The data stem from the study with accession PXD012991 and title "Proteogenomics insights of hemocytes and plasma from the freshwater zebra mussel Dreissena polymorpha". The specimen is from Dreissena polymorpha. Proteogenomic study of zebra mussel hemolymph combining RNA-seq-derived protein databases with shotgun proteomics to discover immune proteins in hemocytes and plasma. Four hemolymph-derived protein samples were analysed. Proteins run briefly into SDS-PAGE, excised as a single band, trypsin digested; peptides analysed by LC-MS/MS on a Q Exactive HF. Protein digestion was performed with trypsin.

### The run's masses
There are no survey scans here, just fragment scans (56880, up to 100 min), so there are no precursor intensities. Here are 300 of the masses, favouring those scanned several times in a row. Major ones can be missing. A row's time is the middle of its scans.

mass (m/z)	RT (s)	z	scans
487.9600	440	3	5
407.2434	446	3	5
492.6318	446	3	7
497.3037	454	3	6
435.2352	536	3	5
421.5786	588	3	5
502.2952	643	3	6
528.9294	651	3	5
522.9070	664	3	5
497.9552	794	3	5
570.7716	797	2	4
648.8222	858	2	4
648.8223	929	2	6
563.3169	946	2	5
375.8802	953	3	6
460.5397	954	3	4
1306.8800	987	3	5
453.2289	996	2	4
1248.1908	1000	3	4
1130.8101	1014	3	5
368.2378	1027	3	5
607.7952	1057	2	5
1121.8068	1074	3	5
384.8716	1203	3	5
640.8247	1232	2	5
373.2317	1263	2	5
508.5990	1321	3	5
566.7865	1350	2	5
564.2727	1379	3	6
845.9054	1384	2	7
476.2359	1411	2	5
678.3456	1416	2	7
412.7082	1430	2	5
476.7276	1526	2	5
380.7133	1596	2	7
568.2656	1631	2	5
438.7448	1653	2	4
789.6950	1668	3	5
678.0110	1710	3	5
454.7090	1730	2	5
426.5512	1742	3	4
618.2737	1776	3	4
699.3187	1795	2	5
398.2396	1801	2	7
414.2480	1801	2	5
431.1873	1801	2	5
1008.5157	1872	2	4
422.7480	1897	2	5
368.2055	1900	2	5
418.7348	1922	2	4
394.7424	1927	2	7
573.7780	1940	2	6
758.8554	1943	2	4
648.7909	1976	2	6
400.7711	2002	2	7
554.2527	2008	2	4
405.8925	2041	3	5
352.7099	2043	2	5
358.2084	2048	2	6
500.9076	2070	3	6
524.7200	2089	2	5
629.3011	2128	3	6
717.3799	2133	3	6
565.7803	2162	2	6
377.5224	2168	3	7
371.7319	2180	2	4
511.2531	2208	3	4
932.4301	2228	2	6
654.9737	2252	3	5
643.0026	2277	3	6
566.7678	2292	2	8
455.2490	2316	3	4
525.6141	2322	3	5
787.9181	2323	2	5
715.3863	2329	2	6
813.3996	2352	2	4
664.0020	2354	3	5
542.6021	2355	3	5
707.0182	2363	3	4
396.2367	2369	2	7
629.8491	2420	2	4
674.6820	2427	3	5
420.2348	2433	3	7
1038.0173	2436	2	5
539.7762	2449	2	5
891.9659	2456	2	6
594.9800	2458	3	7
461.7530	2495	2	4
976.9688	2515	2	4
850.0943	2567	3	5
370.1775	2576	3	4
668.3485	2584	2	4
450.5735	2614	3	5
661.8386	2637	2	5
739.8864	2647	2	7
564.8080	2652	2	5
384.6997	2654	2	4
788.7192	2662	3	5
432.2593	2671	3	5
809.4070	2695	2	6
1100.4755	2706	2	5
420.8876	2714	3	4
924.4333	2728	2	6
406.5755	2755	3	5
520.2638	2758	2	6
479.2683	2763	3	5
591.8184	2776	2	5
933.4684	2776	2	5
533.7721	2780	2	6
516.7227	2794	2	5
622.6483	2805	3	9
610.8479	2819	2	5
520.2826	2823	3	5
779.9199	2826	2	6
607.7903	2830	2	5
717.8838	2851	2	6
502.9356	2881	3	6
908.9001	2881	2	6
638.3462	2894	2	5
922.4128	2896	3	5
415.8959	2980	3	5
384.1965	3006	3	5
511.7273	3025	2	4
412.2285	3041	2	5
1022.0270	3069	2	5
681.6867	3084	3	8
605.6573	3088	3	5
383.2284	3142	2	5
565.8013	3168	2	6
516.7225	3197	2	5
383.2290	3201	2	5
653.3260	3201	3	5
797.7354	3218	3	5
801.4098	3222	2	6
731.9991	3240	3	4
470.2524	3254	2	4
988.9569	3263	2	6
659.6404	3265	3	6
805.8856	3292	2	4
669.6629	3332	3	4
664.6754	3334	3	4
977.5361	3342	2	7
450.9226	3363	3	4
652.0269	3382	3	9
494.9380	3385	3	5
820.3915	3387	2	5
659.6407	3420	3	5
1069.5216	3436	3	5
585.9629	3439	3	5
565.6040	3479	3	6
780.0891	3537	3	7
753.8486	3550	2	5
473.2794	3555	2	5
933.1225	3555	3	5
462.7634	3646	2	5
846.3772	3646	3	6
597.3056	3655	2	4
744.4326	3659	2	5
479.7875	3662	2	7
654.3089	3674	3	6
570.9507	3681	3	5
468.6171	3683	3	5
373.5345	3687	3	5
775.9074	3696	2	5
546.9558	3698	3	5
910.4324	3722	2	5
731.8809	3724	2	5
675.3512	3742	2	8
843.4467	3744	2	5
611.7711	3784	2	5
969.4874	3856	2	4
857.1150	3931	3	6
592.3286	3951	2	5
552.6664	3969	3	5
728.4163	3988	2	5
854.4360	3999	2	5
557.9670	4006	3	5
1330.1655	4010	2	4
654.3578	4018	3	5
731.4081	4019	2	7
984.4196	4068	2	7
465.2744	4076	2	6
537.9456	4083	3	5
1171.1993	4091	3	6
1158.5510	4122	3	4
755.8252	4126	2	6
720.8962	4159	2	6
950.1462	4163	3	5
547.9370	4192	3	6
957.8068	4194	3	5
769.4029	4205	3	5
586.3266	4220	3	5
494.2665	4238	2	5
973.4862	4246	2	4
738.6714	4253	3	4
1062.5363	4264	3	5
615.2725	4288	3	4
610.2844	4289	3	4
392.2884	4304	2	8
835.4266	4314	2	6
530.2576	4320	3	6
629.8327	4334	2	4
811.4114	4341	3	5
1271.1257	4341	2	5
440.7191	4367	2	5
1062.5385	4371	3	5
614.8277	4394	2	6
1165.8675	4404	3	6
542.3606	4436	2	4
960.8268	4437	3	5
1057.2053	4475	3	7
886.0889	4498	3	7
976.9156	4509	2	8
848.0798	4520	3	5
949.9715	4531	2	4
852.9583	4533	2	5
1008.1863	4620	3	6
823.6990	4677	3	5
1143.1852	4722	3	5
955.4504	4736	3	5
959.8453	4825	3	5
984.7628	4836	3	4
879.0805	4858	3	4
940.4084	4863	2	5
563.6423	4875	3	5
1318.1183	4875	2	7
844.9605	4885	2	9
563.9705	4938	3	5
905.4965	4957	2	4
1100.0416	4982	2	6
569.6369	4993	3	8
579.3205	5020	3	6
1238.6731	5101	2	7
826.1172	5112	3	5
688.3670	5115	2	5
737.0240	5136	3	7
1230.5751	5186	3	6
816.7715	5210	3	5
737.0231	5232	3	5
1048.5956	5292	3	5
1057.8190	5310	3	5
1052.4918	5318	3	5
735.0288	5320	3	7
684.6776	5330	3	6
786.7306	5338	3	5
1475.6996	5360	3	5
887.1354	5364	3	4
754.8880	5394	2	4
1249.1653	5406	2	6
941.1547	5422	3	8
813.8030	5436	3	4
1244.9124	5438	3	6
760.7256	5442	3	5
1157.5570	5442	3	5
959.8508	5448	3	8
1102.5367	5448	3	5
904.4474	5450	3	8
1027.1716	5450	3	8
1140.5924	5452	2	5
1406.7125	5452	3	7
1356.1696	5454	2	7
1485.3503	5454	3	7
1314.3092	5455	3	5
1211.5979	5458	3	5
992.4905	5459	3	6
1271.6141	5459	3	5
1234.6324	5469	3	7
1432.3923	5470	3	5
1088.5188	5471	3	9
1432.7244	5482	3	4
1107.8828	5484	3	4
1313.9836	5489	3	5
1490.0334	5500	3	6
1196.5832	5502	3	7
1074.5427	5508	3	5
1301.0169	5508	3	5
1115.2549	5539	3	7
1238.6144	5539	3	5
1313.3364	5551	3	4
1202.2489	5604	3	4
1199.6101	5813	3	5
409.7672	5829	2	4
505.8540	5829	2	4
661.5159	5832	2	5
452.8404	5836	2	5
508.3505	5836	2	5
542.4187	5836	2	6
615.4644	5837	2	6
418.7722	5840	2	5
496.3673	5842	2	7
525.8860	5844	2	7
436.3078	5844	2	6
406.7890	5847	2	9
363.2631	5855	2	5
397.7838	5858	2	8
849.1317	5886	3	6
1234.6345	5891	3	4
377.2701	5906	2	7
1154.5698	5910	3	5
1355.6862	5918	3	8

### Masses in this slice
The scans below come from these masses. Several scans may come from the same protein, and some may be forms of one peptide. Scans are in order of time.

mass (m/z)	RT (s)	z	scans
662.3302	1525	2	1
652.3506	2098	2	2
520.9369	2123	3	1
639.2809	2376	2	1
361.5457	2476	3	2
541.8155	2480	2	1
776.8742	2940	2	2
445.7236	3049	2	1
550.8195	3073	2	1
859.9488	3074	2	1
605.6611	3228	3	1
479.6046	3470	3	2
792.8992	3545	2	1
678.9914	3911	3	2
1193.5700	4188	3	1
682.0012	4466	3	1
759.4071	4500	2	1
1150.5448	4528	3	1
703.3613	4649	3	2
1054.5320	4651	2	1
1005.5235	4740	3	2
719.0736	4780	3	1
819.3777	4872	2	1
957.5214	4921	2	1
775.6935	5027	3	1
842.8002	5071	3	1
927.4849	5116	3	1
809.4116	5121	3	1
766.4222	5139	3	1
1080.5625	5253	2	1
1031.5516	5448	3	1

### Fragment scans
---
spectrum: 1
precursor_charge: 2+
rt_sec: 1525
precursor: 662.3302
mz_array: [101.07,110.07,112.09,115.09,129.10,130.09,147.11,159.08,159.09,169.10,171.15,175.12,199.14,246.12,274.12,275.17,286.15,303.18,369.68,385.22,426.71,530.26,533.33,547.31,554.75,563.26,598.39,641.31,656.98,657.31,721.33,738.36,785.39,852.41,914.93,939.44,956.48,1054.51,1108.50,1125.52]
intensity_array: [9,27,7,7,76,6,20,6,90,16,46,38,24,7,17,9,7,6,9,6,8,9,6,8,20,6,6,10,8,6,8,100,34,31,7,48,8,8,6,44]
Annotated peaks:
* 110.07 = imm(H)
* 112.09 = imm(R-17)
* 159.09 = imm(W)
* 171.15 = a2
* 175.12 = y1
* 199.14 = b2
* 246.12 = internal WS-28
* 274.12 = internal WS
* 286.15 = y3-17
* 303.18 = y3
* 369.68 = y7(2+)
* 385.22 = b3
* 426.71 = y8(2+)
* 554.75 = y10-17(2+)
* 563.26 = y10(2+)
* 641.31 = y6
* 721.33 = y7-17
* 738.36 = y7
* 852.41 = y8
* 939.44 = y9
* 1108.50 = y10-17
* 1125.52 = y10
First choice: VVWSNPSNHGAR
Chance of being right: 0.99

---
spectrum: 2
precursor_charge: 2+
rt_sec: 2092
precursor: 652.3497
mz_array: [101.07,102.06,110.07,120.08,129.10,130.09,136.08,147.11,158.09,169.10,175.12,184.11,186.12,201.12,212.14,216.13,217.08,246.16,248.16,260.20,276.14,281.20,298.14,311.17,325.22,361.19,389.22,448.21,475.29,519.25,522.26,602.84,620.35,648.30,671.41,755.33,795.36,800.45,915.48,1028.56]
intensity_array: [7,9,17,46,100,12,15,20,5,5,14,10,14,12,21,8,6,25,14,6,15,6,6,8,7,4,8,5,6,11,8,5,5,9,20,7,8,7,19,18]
Annotated peaks:
* 102.06 = imm(E)
* 129.10 = y1-18
* 130.09 = y1-17
* 147.11 = y1
* 212.14 = b2-64
* 248.16 = y2
* 276.14 = b2
* 311.17 = internal PVN
* 325.22 = b3-64
* 389.22 = b3
* 475.29 = y4
* 620.35 = p-64(2+)
* 671.41 = y6
* 800.45 = y7
* 915.48 = y8
* 1028.56 = y9
First choice: M[Oxidation]KLDEPVNLTK
Chance of being right: 0.99

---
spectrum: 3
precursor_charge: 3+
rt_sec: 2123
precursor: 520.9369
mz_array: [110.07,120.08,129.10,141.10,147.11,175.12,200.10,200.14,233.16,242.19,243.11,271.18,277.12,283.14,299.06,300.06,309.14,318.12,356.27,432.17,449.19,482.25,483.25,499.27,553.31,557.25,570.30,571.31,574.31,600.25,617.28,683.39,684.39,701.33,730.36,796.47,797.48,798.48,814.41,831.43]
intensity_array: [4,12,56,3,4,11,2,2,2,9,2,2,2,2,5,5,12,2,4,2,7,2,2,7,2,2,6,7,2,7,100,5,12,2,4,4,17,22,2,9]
Annotated peaks:
* 120.08 = imm(F)
* 175.12 = y1
* 200.10 = internal AQ
* 242.19 = b2
* 243.11 = internal QN
* 277.12 = internal EF
* 283.14 = internal PAN
* 309.14 = y5(2+)
* 318.12 = y2-17
* 432.17 = y3-17
* 449.19 = y3
* 600.25 = y5-17
* 617.28 = y5
* 730.36 = y6
* 814.41 = b7-17
* 831.43 = b7
First choice: IKEFAQNLPANC[Carbamidomethyl]R
Chance of being right: 0.90

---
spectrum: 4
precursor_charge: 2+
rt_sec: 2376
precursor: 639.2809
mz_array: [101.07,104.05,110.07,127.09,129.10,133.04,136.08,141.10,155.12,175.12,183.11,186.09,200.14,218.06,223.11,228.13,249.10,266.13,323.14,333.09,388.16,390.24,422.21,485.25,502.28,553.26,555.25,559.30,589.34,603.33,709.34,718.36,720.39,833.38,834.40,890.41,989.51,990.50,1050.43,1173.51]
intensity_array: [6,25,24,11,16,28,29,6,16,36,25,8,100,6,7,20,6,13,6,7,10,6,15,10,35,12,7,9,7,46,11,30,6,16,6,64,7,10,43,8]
Annotated peaks:
* 104.05 = imm(M)
* 133.04 = imm(C(cam))
* 175.12 = y1
* 200.14 = a2
* 218.06 = internal C[Carbamidomethyl]G
* 228.13 = b2
* 333.09 = internal C[Carbamidomethyl]GD
* 388.16 = b3
* 485.25 = y4-17
* 502.28 = y4
* 603.33 = y5
* 833.38 = y7
* 1050.43 = y9
First choice: NLC[Carbamidomethyl]GDDTPMVR
Chance of being right: 0.90

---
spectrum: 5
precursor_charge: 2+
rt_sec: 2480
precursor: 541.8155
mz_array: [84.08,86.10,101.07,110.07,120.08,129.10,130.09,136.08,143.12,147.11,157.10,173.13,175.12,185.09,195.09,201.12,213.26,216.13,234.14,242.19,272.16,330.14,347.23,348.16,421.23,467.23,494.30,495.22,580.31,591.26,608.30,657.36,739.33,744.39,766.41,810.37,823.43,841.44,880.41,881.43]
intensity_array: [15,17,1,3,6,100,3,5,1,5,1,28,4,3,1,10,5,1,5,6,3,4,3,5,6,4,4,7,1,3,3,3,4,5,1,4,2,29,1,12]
Annotated peaks:
* 84.08 = imm(K-17)
* 86.10 = imm(L/I)
* 120.08 = imm(F)
* 129.10 = y1-18
* 130.09 = y1-17
* 136.08 = imm(Y)
* 147.11 = y1
* 216.13 = y2-18
* 234.14 = y2
* 242.19 = b2
* 330.14 = internal PSY-18
* 347.23 = y3
* 348.16 = internal PSY
* 421.23 = y7(2+)
* 494.30 = y4
* 495.22 = internal PSYF
* 657.36 = y5
* 744.39 = y6
* 823.43 = y7-18
* 841.44 = y7
First choice: LKPSYFLSK
Chance of being right: 0.99

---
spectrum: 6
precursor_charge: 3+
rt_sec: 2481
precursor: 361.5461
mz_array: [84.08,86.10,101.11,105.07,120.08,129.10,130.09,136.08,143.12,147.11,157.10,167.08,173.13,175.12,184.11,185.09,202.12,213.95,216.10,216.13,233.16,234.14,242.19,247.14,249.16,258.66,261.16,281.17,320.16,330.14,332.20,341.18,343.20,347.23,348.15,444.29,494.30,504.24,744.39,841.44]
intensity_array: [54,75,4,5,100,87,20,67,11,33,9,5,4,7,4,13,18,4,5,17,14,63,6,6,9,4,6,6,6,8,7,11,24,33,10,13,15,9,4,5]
Same neutral mass as scan 5, in a different charge state and at about the same time. Shared peaks include that scan's b2, y1, y2, y3, y4, y6 and y7.
Annotated peaks:
* 84.08 = imm(K-17)
* 86.10 = imm(L/I)
* 101.11 = imm(K)
* 120.08 = imm(F)
* 129.10 = y1-18
* 130.09 = y1-17
* 136.08 = imm(Y)
* 147.11 = y1
* 157.10 = internal PS-28
* 167.08 = internal PS-18
* 185.09 = internal PS
* 216.13 = y2-18
* 233.16 = internal FL-28
* 234.14 = y2
* 242.19 = b2
* 261.16 = internal FL
* 330.14 = internal PSY-18
* 347.23 = y3
* 348.15 = internal PSY
* 494.30 = y4
* 744.39 = y6
* 841.44 = y7
First choice: LKPSYFLSK
Chance of being right: 0.99

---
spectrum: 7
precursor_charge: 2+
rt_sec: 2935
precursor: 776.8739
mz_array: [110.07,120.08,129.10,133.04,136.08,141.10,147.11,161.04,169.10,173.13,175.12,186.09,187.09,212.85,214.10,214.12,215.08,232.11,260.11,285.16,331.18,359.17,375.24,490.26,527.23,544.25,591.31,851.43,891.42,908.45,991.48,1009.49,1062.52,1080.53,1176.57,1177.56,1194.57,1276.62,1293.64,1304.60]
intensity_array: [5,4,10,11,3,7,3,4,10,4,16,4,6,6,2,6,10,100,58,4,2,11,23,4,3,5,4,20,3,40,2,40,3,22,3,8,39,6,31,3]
Annotated peaks:
* 133.04 = a1
* 136.08 = imm(Y)
* 175.12 = y1
* 186.09 = internal NA
* 214.12 = internal VN
* 232.11 = a2
* 260.11 = b2
* 285.16 = internal VNA
* 331.18 = a3
* 359.17 = b3
* 375.24 = y3
* 490.26 = y4
* 527.23 = b5-17
* 544.25 = b5
* 591.31 = y5
* 851.43 = y7
* 891.42 = y8-17
* 908.45 = y8
* 991.48 = y9-18
* 1009.49 = y9
* 1062.52 = y10-18
* 1080.53 = y10
* 1176.57 = y11-18
* 1177.56 = y11-17
* 1194.57 = y11
* 1276.62 = y12-17
* 1293.64 = y12
First choice: C[Carbamidomethyl]VVNATGPYTDSIR
Chance of being right: 0.99

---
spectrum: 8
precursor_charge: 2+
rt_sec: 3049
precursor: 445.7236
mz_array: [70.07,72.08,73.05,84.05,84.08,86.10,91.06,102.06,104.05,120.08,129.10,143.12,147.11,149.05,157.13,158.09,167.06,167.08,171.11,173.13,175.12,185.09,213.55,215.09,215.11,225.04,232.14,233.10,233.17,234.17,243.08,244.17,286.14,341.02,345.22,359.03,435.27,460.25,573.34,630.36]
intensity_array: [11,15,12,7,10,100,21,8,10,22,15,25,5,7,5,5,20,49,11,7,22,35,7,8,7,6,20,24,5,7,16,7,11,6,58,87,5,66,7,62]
Annotated peaks:
* 84.05 = imm(E-18)
* 86.10 = imm(L/I)
* 102.06 = a1
* 104.05 = imm(M)
* 143.12 = internal GL-28
* 158.09 = y1-17
* 171.11 = internal GL
* 175.12 = y1
* 215.11 = y2-17
* 232.14 = y2
* 233.10 = a2
* 243.08 = b2-18
* 286.14 = internal GLD
* 345.22 = y3
* 460.25 = y4
* 573.34 = y5
* 630.36 = y6
First choice: EMGLDLGR
Chance of being right: 0.99

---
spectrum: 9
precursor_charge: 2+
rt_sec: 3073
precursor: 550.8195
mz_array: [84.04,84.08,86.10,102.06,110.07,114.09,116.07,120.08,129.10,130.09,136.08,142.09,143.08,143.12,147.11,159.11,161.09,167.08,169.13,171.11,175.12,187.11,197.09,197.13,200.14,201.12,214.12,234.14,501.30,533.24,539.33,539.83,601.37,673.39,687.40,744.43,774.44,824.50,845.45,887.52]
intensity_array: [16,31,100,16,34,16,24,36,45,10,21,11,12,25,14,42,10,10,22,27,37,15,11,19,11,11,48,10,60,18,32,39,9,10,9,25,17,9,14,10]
Annotated peaks:
* 84.08 = imm(K-17)
* 86.10 = imm(L/I)
* 129.10 = y1-18
* 130.09 = y1-17
* 147.11 = y1
* 197.09 = b2-17
* 214.12 = b2
* 234.14 = y2
* 501.30 = y5
* 687.40 = y7
* 774.44 = y8
* 887.52 = y9
First choice: VNLSSVPGISK
Chance of being right: 0.99

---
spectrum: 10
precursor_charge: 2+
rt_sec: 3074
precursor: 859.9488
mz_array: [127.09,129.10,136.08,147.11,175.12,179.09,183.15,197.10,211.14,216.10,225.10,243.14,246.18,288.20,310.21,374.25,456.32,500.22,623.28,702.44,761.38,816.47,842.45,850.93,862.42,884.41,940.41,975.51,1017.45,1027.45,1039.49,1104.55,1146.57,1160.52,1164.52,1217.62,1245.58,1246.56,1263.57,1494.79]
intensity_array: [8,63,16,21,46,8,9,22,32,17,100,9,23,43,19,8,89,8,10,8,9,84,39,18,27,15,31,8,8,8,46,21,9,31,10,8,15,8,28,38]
Annotated peaks:
* 129.10 = y1-18
* 147.11 = y1
* 197.10 = a2
* 225.10 = b2
* 246.18 = y2
* 310.21 = internal VPL
* 456.32 = y4
* 500.22 = b9-18(2+)
* 623.28 = b11-18(2+)
* 702.44 = y6
* 850.93 = p-18(2+)
* 1017.45 = b9
* 1164.52 = b10
* 1245.58 = b11-18
* 1263.57 = b11
* 1494.79 = y13
First choice: HSPSDLENHFVPLVK
Chance of being right: 0.90

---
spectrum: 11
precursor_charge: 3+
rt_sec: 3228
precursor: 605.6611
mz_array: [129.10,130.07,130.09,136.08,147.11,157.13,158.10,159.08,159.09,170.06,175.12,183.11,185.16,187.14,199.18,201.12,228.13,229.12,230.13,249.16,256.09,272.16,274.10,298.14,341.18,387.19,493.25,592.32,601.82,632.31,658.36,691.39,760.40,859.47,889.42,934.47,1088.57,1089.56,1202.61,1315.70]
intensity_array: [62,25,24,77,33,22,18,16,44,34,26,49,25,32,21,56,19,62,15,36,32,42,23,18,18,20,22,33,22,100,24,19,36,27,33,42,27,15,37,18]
Annotated peaks:
* 129.10 = y1-18
* 130.09 = y1-17
* 147.11 = y1
* 201.12 = a2
* 229.12 = b2
* 256.09 = internal DSA-18
* 272.16 = internal SAL
* 274.10 = internal DSA
* 298.14 = b3-18
* 387.19 = b4
* 601.82 = y10(2+)
* 632.31 = y5
* 658.36 = y11(2+)
* 760.40 = y6
* 859.47 = y7
* 1088.57 = y9
* 1202.61 = y10
* 1315.70 = y11
First choice: LDSALLNTQVKPC[Carbamidomethyl]LDK
Chance of being right: 0.99

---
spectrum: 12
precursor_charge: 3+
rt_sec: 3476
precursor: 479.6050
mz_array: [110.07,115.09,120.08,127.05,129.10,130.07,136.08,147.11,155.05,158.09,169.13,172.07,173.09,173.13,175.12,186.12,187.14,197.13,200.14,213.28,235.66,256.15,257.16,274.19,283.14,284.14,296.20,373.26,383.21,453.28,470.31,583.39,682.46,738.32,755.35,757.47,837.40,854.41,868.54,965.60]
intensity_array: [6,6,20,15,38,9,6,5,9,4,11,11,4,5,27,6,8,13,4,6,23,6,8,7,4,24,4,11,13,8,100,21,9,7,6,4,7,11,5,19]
Annotated peaks:
* 155.05 = b2-17
* 158.09 = y1-17
* 169.13 = internal PV-28
* 172.07 = b2
* 175.12 = y1
* 186.12 = internal GK
* 197.13 = internal PV
* 235.66 = y4(2+)
* 256.15 = internal PW-28
* 257.16 = y2-17
* 274.19 = y2
* 284.14 = internal PW
* 296.20 = internal PVV
* 373.26 = y3
* 383.21 = internal PWV
* 453.28 = y4-17
* 470.31 = y4
* 583.39 = y5
* 682.46 = y6
* 738.32 = b7-17
* 755.35 = b7
* 854.41 = b8
* 868.54 = y7
* 965.60 = y8
First choice: GNDGKPWVLPVVR
Chance of being right: 0.99

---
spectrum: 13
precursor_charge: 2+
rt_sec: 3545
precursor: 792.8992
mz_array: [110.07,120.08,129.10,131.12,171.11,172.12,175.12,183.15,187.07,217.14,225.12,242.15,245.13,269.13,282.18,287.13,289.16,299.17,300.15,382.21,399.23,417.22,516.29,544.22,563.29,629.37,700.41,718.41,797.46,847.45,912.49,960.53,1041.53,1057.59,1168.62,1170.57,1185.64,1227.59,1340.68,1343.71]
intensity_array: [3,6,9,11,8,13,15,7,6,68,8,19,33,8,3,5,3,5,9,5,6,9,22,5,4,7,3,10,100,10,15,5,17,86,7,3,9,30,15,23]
Annotated peaks:
* 171.11 = internal LG
* 175.12 = y1
* 187.07 = internal GE
* 217.14 = a2
* 245.13 = b2
* 282.18 = internal PAI
* 289.16 = y2
* 300.15 = internal LGE
* 399.23 = y7(2+)
* 417.22 = y3
* 516.29 = y4
* 629.37 = y5
* 700.41 = y6
* 797.46 = y7
* 912.49 = y8
* 1041.53 = y9
* 1170.57 = y10
* 1227.59 = y11
* 1340.68 = y12
First choice: MILGEEDPAIVQNR
Chance of being right: 0.90

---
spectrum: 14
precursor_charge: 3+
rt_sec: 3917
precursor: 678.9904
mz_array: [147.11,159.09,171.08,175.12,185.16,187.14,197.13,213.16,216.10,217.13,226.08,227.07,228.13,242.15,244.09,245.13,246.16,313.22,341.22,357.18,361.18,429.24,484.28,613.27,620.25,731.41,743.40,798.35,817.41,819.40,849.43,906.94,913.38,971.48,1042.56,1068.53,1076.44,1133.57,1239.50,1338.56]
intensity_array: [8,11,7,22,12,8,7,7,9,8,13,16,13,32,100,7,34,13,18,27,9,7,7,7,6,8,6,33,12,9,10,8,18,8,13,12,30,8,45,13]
Annotated peaks:
* 175.12 = y1
* 185.16 = internal LV-28
* 213.16 = internal LV
* 216.10 = a2
* 226.08 = b2-18
* 227.07 = b2-17
* 228.13 = internal VGA
* 242.15 = internal QL
* 244.09 = b2
* 246.16 = y2
* 341.22 = internal QLV
* 357.18 = b3
* 361.18 = y3
* 613.27 = y5
* 620.25 = y10(2+)
* 798.35 = y7
* 913.38 = y8
* 1076.44 = y9
* 1239.50 = y10
* 1338.56 = y11
First choice: DQLVGALVYYDGQHDDAR
Chance of being right: 0.99

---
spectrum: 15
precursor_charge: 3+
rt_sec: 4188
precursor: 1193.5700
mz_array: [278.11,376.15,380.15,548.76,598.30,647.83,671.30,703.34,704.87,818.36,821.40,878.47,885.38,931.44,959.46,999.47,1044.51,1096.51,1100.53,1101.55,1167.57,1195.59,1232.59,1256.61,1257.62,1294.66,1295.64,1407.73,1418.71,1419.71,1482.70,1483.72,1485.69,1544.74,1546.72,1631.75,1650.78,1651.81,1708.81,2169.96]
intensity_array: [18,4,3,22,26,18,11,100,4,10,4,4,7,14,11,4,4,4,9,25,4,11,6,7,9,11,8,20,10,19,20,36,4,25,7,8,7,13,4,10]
Annotated peaks:
* 376.15 = internal PDY
* 548.76 = b10(2+)
* 598.30 = b11(2+)
* 647.83 = b12(2+)
* 703.34 = y7
* 818.36 = y8
* 931.44 = y9
* 959.46 = b9
* 1096.51 = b10
* 1101.55 = y11
* 1195.59 = b11
* 1232.59 = y12
* 1294.66 = b12
* 1407.73 = b13
* 1544.74 = y15
* 1631.75 = y16
* 2169.96 = y20
First choice: KIC[Carbamidomethyl]QPSSGTHVVLPDYYSPTNMGLLDPATSDGR picked at isotope +2
Chance of being right: 0.90

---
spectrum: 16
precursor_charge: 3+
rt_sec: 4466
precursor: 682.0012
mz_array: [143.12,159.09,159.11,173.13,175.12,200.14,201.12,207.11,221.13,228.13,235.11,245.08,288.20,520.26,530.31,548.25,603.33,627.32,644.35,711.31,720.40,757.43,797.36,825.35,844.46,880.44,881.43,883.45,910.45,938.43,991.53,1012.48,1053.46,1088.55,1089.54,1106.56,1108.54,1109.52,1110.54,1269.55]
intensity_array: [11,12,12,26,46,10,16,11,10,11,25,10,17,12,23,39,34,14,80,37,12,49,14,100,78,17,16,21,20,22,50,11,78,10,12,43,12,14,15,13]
Annotated peaks:
* 173.13 = internal SL-28
* 175.12 = y1
* 200.14 = internal NI-28
* 201.12 = internal SL
* 207.11 = internal FS-28
* 228.13 = internal NI
* 235.11 = internal FS
* 288.20 = y2
* 520.26 = a4
* 530.31 = y4
* 548.25 = b4
* 627.32 = y5-17
* 644.35 = y5
* 711.31 = b5
* 757.43 = y6
* 797.36 = a6
* 825.35 = b6
* 844.46 = y7
* 910.45 = a7
* 938.43 = b7
* 991.53 = y8
* 1053.46 = b8
* 1088.55 = y9-18
* 1089.54 = y9-17
* 1106.56 = y9
* 1269.55 = b10-18
First choice: DREFYNIDFSLNNQLR
Chance of being right: 0.99

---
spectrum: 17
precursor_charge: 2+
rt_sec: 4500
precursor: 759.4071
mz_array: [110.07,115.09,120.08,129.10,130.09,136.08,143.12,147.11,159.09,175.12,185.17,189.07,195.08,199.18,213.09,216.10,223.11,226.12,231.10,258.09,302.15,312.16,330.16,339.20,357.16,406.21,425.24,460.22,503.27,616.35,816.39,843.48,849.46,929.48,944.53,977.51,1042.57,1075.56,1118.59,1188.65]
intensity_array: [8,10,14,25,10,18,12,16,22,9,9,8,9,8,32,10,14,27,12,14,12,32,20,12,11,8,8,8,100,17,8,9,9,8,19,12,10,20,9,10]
Annotated peaks:
* 129.10 = y1-18
* 130.09 = y1-17
* 147.11 = y1
* 213.09 = b2-18
* 216.10 = internal TN
* 231.10 = b2
* 258.09 = internal PC[Carbamidomethyl]
* 312.16 = b3-18
* 330.16 = b3
* 357.16 = internal PC[Carbamidomethyl]V
* 406.21 = y3
* 425.24 = b4-18
* 460.22 = internal IMTN
* 503.27 = y4
* 616.35 = y5
* 843.48 = y7
* 944.53 = y8
* 1075.56 = y9
* 1188.65 = y10
First choice: ETVIMTNILPC[Carbamidomethyl]VK
Chance of being right: 0.99

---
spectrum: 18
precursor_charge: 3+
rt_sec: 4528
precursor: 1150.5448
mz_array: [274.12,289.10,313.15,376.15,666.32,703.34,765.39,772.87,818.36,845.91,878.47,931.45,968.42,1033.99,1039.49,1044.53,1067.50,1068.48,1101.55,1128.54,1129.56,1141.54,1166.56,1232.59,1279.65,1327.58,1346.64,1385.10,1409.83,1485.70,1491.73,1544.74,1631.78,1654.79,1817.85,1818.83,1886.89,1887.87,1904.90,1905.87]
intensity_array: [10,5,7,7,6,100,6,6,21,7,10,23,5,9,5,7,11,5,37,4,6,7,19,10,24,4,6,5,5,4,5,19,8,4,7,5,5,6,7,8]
Annotated peaks:
* 274.12 = b2
* 289.10 = internal C[Carbamidomethyl]Q
* 313.15 = internal QPS
* 376.15 = internal PDY
* 703.34 = y7
* 772.87 = y15(2+)
* 818.36 = y8
* 931.45 = y9
* 968.42 = b9
* 1039.49 = a10
* 1044.53 = y10
* 1067.50 = b10
* 1101.55 = y11
* 1166.56 = b11
* 1232.59 = y12
* 1279.65 = b12
* 1346.64 = y13
* 1491.73 = b14
* 1544.74 = y15
* 1631.78 = y16
* 1654.79 = b15
* 1817.85 = b16
* 1886.89 = b17-18
* 1887.87 = b17-17
* 1904.90 = b17
First choice: IC[Carbamidomethyl]QPSSGTHVVLPDYYSPTNMGLLDPATSDGR picked at isotope +1
Chance of being right: 0.99

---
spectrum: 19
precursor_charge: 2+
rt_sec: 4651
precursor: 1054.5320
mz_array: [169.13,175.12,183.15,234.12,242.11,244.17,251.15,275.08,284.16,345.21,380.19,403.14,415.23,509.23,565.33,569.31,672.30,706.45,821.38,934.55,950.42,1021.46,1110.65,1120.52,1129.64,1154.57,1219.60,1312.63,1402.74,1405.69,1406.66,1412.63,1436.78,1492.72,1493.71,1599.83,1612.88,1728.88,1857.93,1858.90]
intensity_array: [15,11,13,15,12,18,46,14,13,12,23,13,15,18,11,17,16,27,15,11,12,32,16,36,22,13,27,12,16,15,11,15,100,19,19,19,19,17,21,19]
Annotated peaks:
* 175.12 = y1
* 251.15 = b2
* 380.19 = b3
* 509.23 = b4
* 672.30 = b5
* 934.55 = y8
* 1436.78 = y12
* 1599.83 = y13
* 1728.88 = y14
* 1857.93 = y15
First choice: LHEEYPYLEAEVIYAIR
Chance of being right: 0.90
Likely co-fragmented peptide: SDESPVSWVVAEYQDGNPK/2 at m/z 1053.98, with y2 244.17, y4 415.23, y7 821.38, y8 950.42, y9 1021.46, y10 1120.52, y11 1219.60

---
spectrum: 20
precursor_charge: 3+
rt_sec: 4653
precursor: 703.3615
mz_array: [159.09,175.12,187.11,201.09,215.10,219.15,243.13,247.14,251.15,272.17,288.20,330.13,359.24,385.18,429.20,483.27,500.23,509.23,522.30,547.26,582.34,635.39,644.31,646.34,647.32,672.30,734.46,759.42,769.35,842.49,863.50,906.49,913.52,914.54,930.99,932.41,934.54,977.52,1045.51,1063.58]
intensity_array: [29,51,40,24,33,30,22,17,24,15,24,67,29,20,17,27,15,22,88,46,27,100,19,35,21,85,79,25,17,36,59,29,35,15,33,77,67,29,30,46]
Same neutral mass as scan 19, at another charge and at about the same time. The peaks in common include scan 19's b2, b4, b5, y1 and y8.
Annotated peaks:
* 175.12 = y1
* 201.09 = internal EA
* 243.13 = internal LE
* 251.15 = b2
* 288.20 = y2
* 330.13 = internal EAE
* 359.24 = y3
* 385.18 = b6(2+)
* 429.20 = internal EAEV
* 509.23 = b4
* 522.30 = y4
* 635.39 = y5
* 644.31 = a5
* 672.30 = b5
* 734.46 = y6
* 769.35 = b6
* 863.50 = y7
* 932.41 = b7
* 934.54 = y8
* 1045.51 = b8
* 1063.58 = y9
First choice: LHEEYPYLEAEVIYAIR
Chance of being right: 0.99

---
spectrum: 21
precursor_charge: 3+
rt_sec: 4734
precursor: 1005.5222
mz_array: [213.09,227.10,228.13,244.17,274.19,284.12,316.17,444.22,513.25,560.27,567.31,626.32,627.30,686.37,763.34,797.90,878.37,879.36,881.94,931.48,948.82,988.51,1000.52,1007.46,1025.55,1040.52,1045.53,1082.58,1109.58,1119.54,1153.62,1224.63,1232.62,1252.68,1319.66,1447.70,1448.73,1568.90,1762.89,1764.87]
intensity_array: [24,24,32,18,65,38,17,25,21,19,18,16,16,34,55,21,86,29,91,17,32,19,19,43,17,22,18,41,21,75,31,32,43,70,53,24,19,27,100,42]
Annotated peaks:
* 227.10 = internal PE
* 228.13 = b3
* 274.19 = y2
* 284.12 = internal GPE
* 316.17 = internal PAF
* 444.22 = internal PAFQ
* 560.27 = y9(2+)
* 567.31 = b6
* 763.34 = y6
* 797.90 = y13(2+)
* 878.37 = y7
* 881.94 = y15(2+)
* 931.48 = y16(2+)
* 948.82 = y25(3+)
* 1040.52 = b10
* 1045.53 = y18(2+)
* 1109.58 = y19(2+)
* 1119.54 = y9
* 1153.62 = b11
* 1224.63 = y21(2+)
* 1232.62 = y10
* 1252.68 = b12
* 1319.66 = y11
* 1447.70 = y12
* 1762.89 = y15
First choice: AVGPEITEKDLVPAFQSLLKDC[Carbamidomethyl]EAEVR
Chance of being right: 0.99

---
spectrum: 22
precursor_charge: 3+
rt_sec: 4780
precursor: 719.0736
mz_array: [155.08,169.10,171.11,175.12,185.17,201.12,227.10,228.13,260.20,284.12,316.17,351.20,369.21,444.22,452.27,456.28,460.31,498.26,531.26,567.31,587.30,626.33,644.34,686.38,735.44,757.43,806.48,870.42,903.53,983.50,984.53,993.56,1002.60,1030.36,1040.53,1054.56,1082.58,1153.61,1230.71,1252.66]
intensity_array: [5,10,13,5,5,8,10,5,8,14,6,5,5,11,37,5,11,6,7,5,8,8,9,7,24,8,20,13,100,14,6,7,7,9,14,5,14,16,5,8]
Compared with scan 21, the neutral mass is about 859.35 Da lighter. The peaks in common include scan 21's b3, b6, b10 and b11. Moved by the same mass, divided by the ion's charge: scan 21's y9 to 260.20 (y2 here), y11 to 460.31 (y4 here), y15 to 903.53 (y8 here), y15(2+) to 452.27 (y8(2+) here).
Annotated peaks:
* 155.08 = internal GP
* 169.10 = internal PA
* 171.11 = b2
* 201.12 = internal SL
* 227.10 = internal PE
* 228.13 = b3
* 260.20 = y2
* 284.12 = internal GPE
* 316.17 = internal PAF
* 444.22 = internal PAFQ
* 452.27 = y8(2+)
* 456.28 = internal KDLV
* 460.31 = y4
* 531.26 = internal PAFQS
* 567.31 = b6
* 644.34 = internal PAFQSL
* 735.44 = y6
* 806.48 = y7
* 903.53 = y8
* 1002.60 = y9
* 1040.53 = b10
* 1153.61 = b11
* 1230.71 = y11
First choice: AVGPEITEKDLVPAFQSLLK
Chance of being right: 0.99

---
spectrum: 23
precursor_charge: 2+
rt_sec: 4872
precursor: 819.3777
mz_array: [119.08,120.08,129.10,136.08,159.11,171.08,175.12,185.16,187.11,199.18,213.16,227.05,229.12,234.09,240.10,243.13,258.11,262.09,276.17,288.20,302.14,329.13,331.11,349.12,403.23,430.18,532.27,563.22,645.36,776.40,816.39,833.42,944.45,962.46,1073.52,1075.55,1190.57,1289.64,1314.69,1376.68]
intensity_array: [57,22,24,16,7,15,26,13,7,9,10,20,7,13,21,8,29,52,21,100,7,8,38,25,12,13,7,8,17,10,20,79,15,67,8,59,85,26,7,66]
Annotated peaks:
* 159.11 = internal SV-28
* 175.12 = y1
* 187.11 = internal SV
* 229.12 = internal DL
* 234.09 = a2
* 243.13 = internal LE
* 262.09 = b2
* 288.20 = y2
* 302.14 = internal SVD
* 331.11 = b3-18
* 349.12 = b3
* 403.23 = y3
* 430.18 = b4-18
* 532.27 = y4
* 645.36 = y5
* 776.40 = y6
* 816.39 = y7-17
* 833.42 = y7
* 944.45 = y8-18
* 962.46 = y8
* 1075.55 = y9
* 1190.57 = y10
* 1289.64 = y11
* 1376.68 = y12
First choice: TC[Carbamidomethyl]SVDLEGMLEDLR
Chance of being right: 0.99

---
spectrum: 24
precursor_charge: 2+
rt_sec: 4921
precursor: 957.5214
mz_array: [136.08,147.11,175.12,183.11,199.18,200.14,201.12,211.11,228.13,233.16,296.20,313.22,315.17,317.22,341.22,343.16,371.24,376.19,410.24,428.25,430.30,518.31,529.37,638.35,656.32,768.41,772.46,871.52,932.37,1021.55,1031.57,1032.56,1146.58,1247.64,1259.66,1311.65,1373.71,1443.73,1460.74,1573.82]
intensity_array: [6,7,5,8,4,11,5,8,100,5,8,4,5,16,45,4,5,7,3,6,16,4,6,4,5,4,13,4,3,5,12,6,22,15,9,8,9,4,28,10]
Annotated peaks:
* 147.11 = y1
* 183.11 = internal IS-18
* 200.14 = a2
* 201.12 = internal IS
* 211.11 = b2-17
* 228.13 = b2
* 313.22 = a3
* 315.17 = internal ISN
* 317.22 = y3
* 341.22 = b3
* 343.16 = internal NLD
* 428.25 = internal NIIS
* 430.30 = y4
* 529.37 = y5
* 638.35 = b6-17
* 772.46 = y7
* 871.52 = y8
* 1146.58 = y10
* 1259.66 = y11
* 1373.71 = y12
* 1460.74 = y13
* 1573.82 = y14
First choice: LNIISNLDC[Carbamidomethyl]VNEVIGIK
Chance of being right: 0.99

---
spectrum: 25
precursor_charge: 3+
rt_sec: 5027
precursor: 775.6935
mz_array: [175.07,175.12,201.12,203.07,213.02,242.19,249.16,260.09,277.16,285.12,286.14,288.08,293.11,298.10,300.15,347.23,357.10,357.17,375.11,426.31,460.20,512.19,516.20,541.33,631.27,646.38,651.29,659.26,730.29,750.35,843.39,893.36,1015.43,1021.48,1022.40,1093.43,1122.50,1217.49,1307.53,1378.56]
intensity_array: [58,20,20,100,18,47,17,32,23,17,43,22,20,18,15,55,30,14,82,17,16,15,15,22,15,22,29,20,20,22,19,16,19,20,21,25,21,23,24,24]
Annotated peaks:
* 175.07 = a2
* 201.12 = y2-18
* 203.07 = b2
* 260.09 = b3
* 286.14 = internal GDI
* 288.08 = internal DGD
* 300.15 = internal EAV
* 347.23 = y3
* 357.10 = b4-18
* 357.17 = internal AVDA
* 375.11 = b4
* 426.31 = internal ALKL
* 512.19 = internal DVC[Carbamidomethyl]H
* 516.20 = internal C[Carbamidomethyl]HFA
* 646.38 = y6
* 1217.49 = b11
First choice: SDGDIDVC[Carbamidomethyl]HFAYEAVDALKLS
Chance of being right: 0.90

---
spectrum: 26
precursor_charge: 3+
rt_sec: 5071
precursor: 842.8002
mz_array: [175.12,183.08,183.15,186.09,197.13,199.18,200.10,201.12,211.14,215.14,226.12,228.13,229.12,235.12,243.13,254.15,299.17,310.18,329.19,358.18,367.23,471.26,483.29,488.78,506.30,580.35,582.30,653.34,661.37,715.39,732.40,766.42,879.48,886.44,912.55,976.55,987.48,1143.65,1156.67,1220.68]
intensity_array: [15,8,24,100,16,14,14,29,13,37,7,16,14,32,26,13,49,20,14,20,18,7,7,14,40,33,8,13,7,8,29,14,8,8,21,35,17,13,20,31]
Annotated peaks:
* 186.09 = b2
* 299.17 = b3
* 310.18 = y2
* 358.18 = internal PIM[Oxidation]
* 471.26 = b9-18(2+)
* 488.78 = y8(2+)
* 506.30 = y4
* 582.30 = internal PHLAY
* 766.42 = y6
* 912.55 = y8-64
* 976.55 = y8
* 1143.65 = b11
* 1156.67 = y10-64
* 1220.68 = y10
First choice: ANLIEIAPHLAYPFPIM[Oxidation]LPVYK
Chance of being right: 0.90

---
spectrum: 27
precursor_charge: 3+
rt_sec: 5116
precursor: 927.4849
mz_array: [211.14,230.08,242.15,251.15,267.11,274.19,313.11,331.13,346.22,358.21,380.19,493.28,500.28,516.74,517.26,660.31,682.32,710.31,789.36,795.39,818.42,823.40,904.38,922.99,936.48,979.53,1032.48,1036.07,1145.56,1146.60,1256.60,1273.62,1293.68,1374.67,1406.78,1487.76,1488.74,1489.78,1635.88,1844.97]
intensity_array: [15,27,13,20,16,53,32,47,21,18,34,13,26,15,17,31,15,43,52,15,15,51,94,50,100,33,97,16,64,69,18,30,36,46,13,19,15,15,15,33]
Annotated peaks:
* 211.14 = internal LP
* 230.08 = b2
* 242.15 = internal QL
* 251.15 = internal HL
* 267.11 = internal EH
* 274.19 = y2
* 313.11 = b3-18
* 331.13 = b3
* 358.21 = internal PLF
* 380.19 = internal IEH
* 493.28 = internal IEHL
* 500.28 = y4
* 516.74 = y8(2+)
* 660.31 = y5
* 682.32 = a6
* 710.31 = b6
* 789.36 = y6
* 823.40 = b7
* 904.38 = y7
* 922.99 = y15(2+)
* 936.48 = b8
* 979.53 = y16(2+)
* 1032.48 = y8
* 1036.07 = y17(2+)
* 1145.56 = y9
* 1256.60 = y10-17
* 1273.62 = y10
* 1293.68 = b11
* 1374.67 = y11
* 1406.78 = b12
* 1487.76 = y12
* 1635.88 = b14
* 1844.97 = y15
First choice: DNTIEHLLPLFLTQLKDEC[Carbamidomethyl]PEVR
Chance of being right: 0.99

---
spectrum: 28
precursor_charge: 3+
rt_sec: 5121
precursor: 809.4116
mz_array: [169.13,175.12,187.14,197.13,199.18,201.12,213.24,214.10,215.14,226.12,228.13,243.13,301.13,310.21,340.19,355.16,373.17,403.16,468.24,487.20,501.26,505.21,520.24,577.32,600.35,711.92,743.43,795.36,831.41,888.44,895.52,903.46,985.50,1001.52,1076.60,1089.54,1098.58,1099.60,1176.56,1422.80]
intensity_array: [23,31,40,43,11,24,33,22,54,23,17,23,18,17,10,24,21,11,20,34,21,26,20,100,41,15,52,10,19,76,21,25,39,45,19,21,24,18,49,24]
Annotated peaks:
* 187.14 = a2
* 197.13 = b2-18
* 215.14 = b2
* 340.19 = internal PEL
* 743.43 = y7
* 795.36 = b6
* 903.46 = y8
* 1089.54 = y10
* 1176.56 = y11
First choice: LTC[Carbamidomethyl]LFC[Carbamidomethyl]INLLSDAC[Carbamidomethyl]GPELTVK picked at isotope +2
Chance of being right: 0.85

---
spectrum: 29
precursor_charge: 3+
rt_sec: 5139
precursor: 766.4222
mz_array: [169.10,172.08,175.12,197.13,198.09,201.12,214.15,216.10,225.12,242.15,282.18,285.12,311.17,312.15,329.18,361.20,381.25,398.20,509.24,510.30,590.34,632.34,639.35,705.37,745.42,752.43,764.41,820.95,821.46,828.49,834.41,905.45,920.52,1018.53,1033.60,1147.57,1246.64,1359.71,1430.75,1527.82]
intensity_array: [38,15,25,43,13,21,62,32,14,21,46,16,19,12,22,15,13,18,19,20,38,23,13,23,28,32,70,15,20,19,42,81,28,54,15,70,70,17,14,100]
Annotated peaks:
* 169.10 = internal PA
* 175.12 = y1
* 198.09 = internal SQ-18
* 201.12 = internal LS
* 214.15 = a2
* 216.10 = internal SQ
* 225.12 = b2-17
* 242.15 = b2
* 282.18 = internal LPA
* 311.17 = b3-18
* 312.15 = b3-17
* 329.18 = b3
* 361.20 = y2
* 381.25 = internal PAIV
* 510.30 = internal PAIVE
* 590.34 = y4
* 639.35 = b6-18
* 705.37 = y5
* 752.43 = b7-18
* 764.41 = y13(2+)
* 820.95 = y14(2+)
* 821.46 = y14(2+) iso1
* 834.41 = y6
* 905.45 = y7
* 920.52 = b9-18
* 1018.53 = y8
* 1033.60 = b10-18
* 1147.57 = y9
* 1246.64 = y10
* 1527.82 = y13
First choice: QLSQSLLPAIVELAEDTKWR
Chance of being right: 0.99

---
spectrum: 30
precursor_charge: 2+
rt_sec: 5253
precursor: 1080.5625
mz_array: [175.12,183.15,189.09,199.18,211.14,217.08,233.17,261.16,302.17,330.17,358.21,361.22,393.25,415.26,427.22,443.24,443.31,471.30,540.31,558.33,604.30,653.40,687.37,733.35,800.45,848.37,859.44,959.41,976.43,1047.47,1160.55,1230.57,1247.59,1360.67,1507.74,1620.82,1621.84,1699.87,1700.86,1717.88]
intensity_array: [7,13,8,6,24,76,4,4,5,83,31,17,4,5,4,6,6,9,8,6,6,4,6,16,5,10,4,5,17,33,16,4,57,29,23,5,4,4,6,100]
Annotated peaks:
* 175.12 = y1
* 183.15 = internal IP-28
* 189.09 = a2
* 211.14 = internal IP
* 217.08 = b2
* 233.17 = internal LF-28
* 261.16 = internal LF
* 302.17 = a3
* 330.17 = b3
* 358.21 = internal PLF
* 361.22 = y3
* 471.30 = internal IPLF
* 558.33 = internal PLFIS
* 604.30 = y5
* 733.35 = y6
* 800.45 = b7
* 848.37 = y7
* 859.44 = y15(2+)
* 959.41 = y8-17
* 976.43 = y8
* 1047.47 = y9
* 1160.55 = y10
* 1247.59 = y11
* 1360.67 = y12
* 1507.74 = y13
* 1620.82 = y14
* 1699.87 = y15-18
* 1700.86 = y15-17
* 1717.88 = y15
First choice: SELIPLFISLAQDEQDSVR
Chance of being right: 0.99

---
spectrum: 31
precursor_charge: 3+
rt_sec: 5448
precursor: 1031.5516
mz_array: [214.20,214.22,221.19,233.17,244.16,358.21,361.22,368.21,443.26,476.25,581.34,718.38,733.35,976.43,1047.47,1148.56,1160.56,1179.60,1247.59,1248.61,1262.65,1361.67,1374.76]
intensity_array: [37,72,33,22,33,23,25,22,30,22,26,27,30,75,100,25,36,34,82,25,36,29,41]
Annotated peaks:
* 358.21 = internal PLF
* 361.22 = y3
* 476.25 = y4
* 733.35 = y6
* 976.43 = y8
* 1047.47 = y9
* 1160.56 = y10
* 1247.59 = y11
* 1374.76 = b12
First choice: AVELDYLKSELIPLFISLAQDEQDSVR picked at isotope +1
Chance of being right: 0.90

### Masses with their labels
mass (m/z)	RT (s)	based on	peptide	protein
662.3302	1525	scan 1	VVWSNPSNHGAR	Aspartate aminotransferase (A0A9D4ESB0)
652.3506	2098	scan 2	M[Oxidation]KLDEPVNLTK	Glycerol-3-phosphate dehydrogenase (A0A9D4DUQ8)
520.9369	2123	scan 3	IKEFAQNLPANC[Carbamidomethyl]R	Phosphatase PP2A regulatory subunit A/Splicing factor 3B subunit 1-like HEAT repeat domain-containing protein (A0A9D4C1Q3)
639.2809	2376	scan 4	NLC[Carbamidomethyl]GDDTPMVR	Phosphatase PP2A regulatory subunit A/Splicing factor 3B subunit 1-like HEAT repeat domain-containing protein (A0A9D4C1Q3)
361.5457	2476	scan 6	LKPSYFLSK	Glycerol-3-phosphate dehydrogenase (A0A9D4DUQ8)
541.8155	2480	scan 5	LKPSYFLSK	Glycerol-3-phosphate dehydrogenase (A0A9D4DUQ8)
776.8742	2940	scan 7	C[Carbamidomethyl]VVNATGPYTDSIR	Glycerol-3-phosphate dehydrogenase (A0A9D4DUQ8)
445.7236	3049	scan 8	EMGLDLGR	Glycerol-3-phosphate dehydrogenase (A0A9D4DUQ8)
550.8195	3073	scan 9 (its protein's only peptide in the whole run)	VNLSSVPGISK	Vacuolar protein sorting-associated protein 45 (A0A9D4KJG1) (rests on one peptide)
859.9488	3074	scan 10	HSPSDLENHFVPLVK	Phosphatase PP2A regulatory subunit A/Splicing factor 3B subunit 1-like HEAT repeat domain-containing protein (A0A9D4C1Q3)
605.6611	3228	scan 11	LDSALLNTQVKPC[Carbamidomethyl]LDK	Phosphatase PP2A regulatory subunit A/Splicing factor 3B subunit 1-like HEAT repeat domain-containing protein (A0A9D4C1Q3)
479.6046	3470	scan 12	GNDGKPWVLPVVR	Aspartate aminotransferase (A0A9D4ESB0)
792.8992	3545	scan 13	MILGEEDPAIVQNR	Aspartate aminotransferase (A0A9D4ESB0)
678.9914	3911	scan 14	DQLVGALVYYDGQHDDAR	Glycerol-3-phosphate dehydrogenase (A0A9D4DUQ8)
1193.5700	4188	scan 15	KIC[Carbamidomethyl]QPSSGTHVVLPDYYSPTNMGLLDPATSDGR picked at isotope +2	Glycerol-3-phosphate dehydrogenase (A0A9D4DUQ8)
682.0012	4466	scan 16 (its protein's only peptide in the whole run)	DREFYNIDFSLNNQLR	Uncharacterized protein (A0A9D4D8F8) (rests on one peptide)
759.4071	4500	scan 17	ETVIMTNILPC[Carbamidomethyl]VK	Phosphatase PP2A regulatory subunit A/Splicing factor 3B subunit 1-like HEAT repeat domain-containing protein (A0A9D4C1Q3)
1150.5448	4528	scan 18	IC[Carbamidomethyl]QPSSGTHVVLPDYYSPTNMGLLDPATSDGR picked at isotope +1	Glycerol-3-phosphate dehydrogenase (A0A9D4DUQ8)
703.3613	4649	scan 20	LHEEYPYLEAEVIYAIR	Glycerol-3-phosphate dehydrogenase (A0A9D4DUQ8)
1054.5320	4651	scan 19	LHEEYPYLEAEVIYAIR	Glycerol-3-phosphate dehydrogenase (A0A9D4DUQ8)
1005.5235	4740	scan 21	AVGPEITEKDLVPAFQSLLKDC[Carbamidomethyl]EAEVR	Phosphatase PP2A regulatory subunit A/Splicing factor 3B subunit 1-like HEAT repeat domain-containing protein (A0A9D4C1Q3)
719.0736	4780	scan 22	AVGPEITEKDLVPAFQSLLK	Phosphatase PP2A regulatory subunit A/Splicing factor 3B subunit 1-like HEAT repeat domain-containing protein (A0A9D4C1Q3)
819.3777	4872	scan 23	TC[Carbamidomethyl]SVDLEGMLEDLR	Aspartate aminotransferase (A0A9D4ESB0)
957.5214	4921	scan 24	LNIISNLDC[Carbamidomethyl]VNEVIGIK	Phosphatase PP2A regulatory subunit A/Splicing factor 3B subunit 1-like HEAT repeat domain-containing protein (A0A9D4C1Q3)
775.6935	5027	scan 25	SDGDIDVC[Carbamidomethyl]HFAYEAVDALKLS	Phosphatase PP2A regulatory subunit A/Splicing factor 3B subunit 1-like HEAT repeat domain-containing protein (A0A9D4C1Q3)
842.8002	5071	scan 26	ANLIEIAPHLAYPFPIM[Oxidation]LPVYK	Glycerol-3-phosphate dehydrogenase (A0A9D4DUQ8)
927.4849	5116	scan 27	DNTIEHLLPLFLTQLKDEC[Carbamidomethyl]PEVR	Phosphatase PP2A regulatory subunit A/Splicing factor 3B subunit 1-like HEAT repeat domain-containing protein (A0A9D4C1Q3)
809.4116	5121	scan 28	LTC[Carbamidomethyl]LFC[Carbamidomethyl]INLLSDAC[Carbamidomethyl]GPELTVK picked at isotope +2	Phosphatase PP2A regulatory subunit A/Splicing factor 3B subunit 1-like HEAT repeat domain-containing protein (A0A9D4C1Q3)
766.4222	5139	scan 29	QLSQSLLPAIVELAEDTKWR	Phosphatase PP2A regulatory subunit A/Splicing factor 3B subunit 1-like HEAT repeat domain-containing protein (A0A9D4C1Q3)
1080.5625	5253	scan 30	SELIPLFISLAQDEQDSVR	Phosphatase PP2A regulatory subunit A/Splicing factor 3B subunit 1-like HEAT repeat domain-containing protein (A0A9D4C1Q3)
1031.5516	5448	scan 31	AVELDYLKSELIPLFISLAQDEQDSVR picked at isotope +1	Phosphatase PP2A regulatory subunit A/Splicing factor 3B subunit 1-like HEAT repeat domain-containing protein (A0A9D4C1Q3)

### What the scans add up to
- Scans 1, 12, 13 and 23: 4 peptides of Aspartate aminotransferase (DPMN_164092, A0A9D4ESB0). These scans cover residues 41-53, 85-98, 158-171 and 286-297 of its 412 residues.
- Scans 2, 5, 6, 7, 8, 14, 15, 18, 19, 20 and 26: 9 peptides of Glycerol-3-phosphate dehydrogenase (DPMN_189351, A0A9D4DUQ8). These scans cover residues 146-167, 190-198, 211-228, 285-298, 307-339, 527-543 and 603-621 of its 667 residues.
- Scans 3, 4, 10, 11, 17, 21, 22, 24, 25, 27, 28, 29, 30 and 31: 14 peptides of Phosphatase PP2A regulatory subunit A/Splicing factor 3B subunit 1-like HEAT repeat domain-containing protein (DPMN_058194, A0A9D4C1Q3). These scans cover residues 161-175, 214-224, 237-263, 315-341, 348-373, 401-460, 541-561, 593-608 and 611-631 of its 631 residues.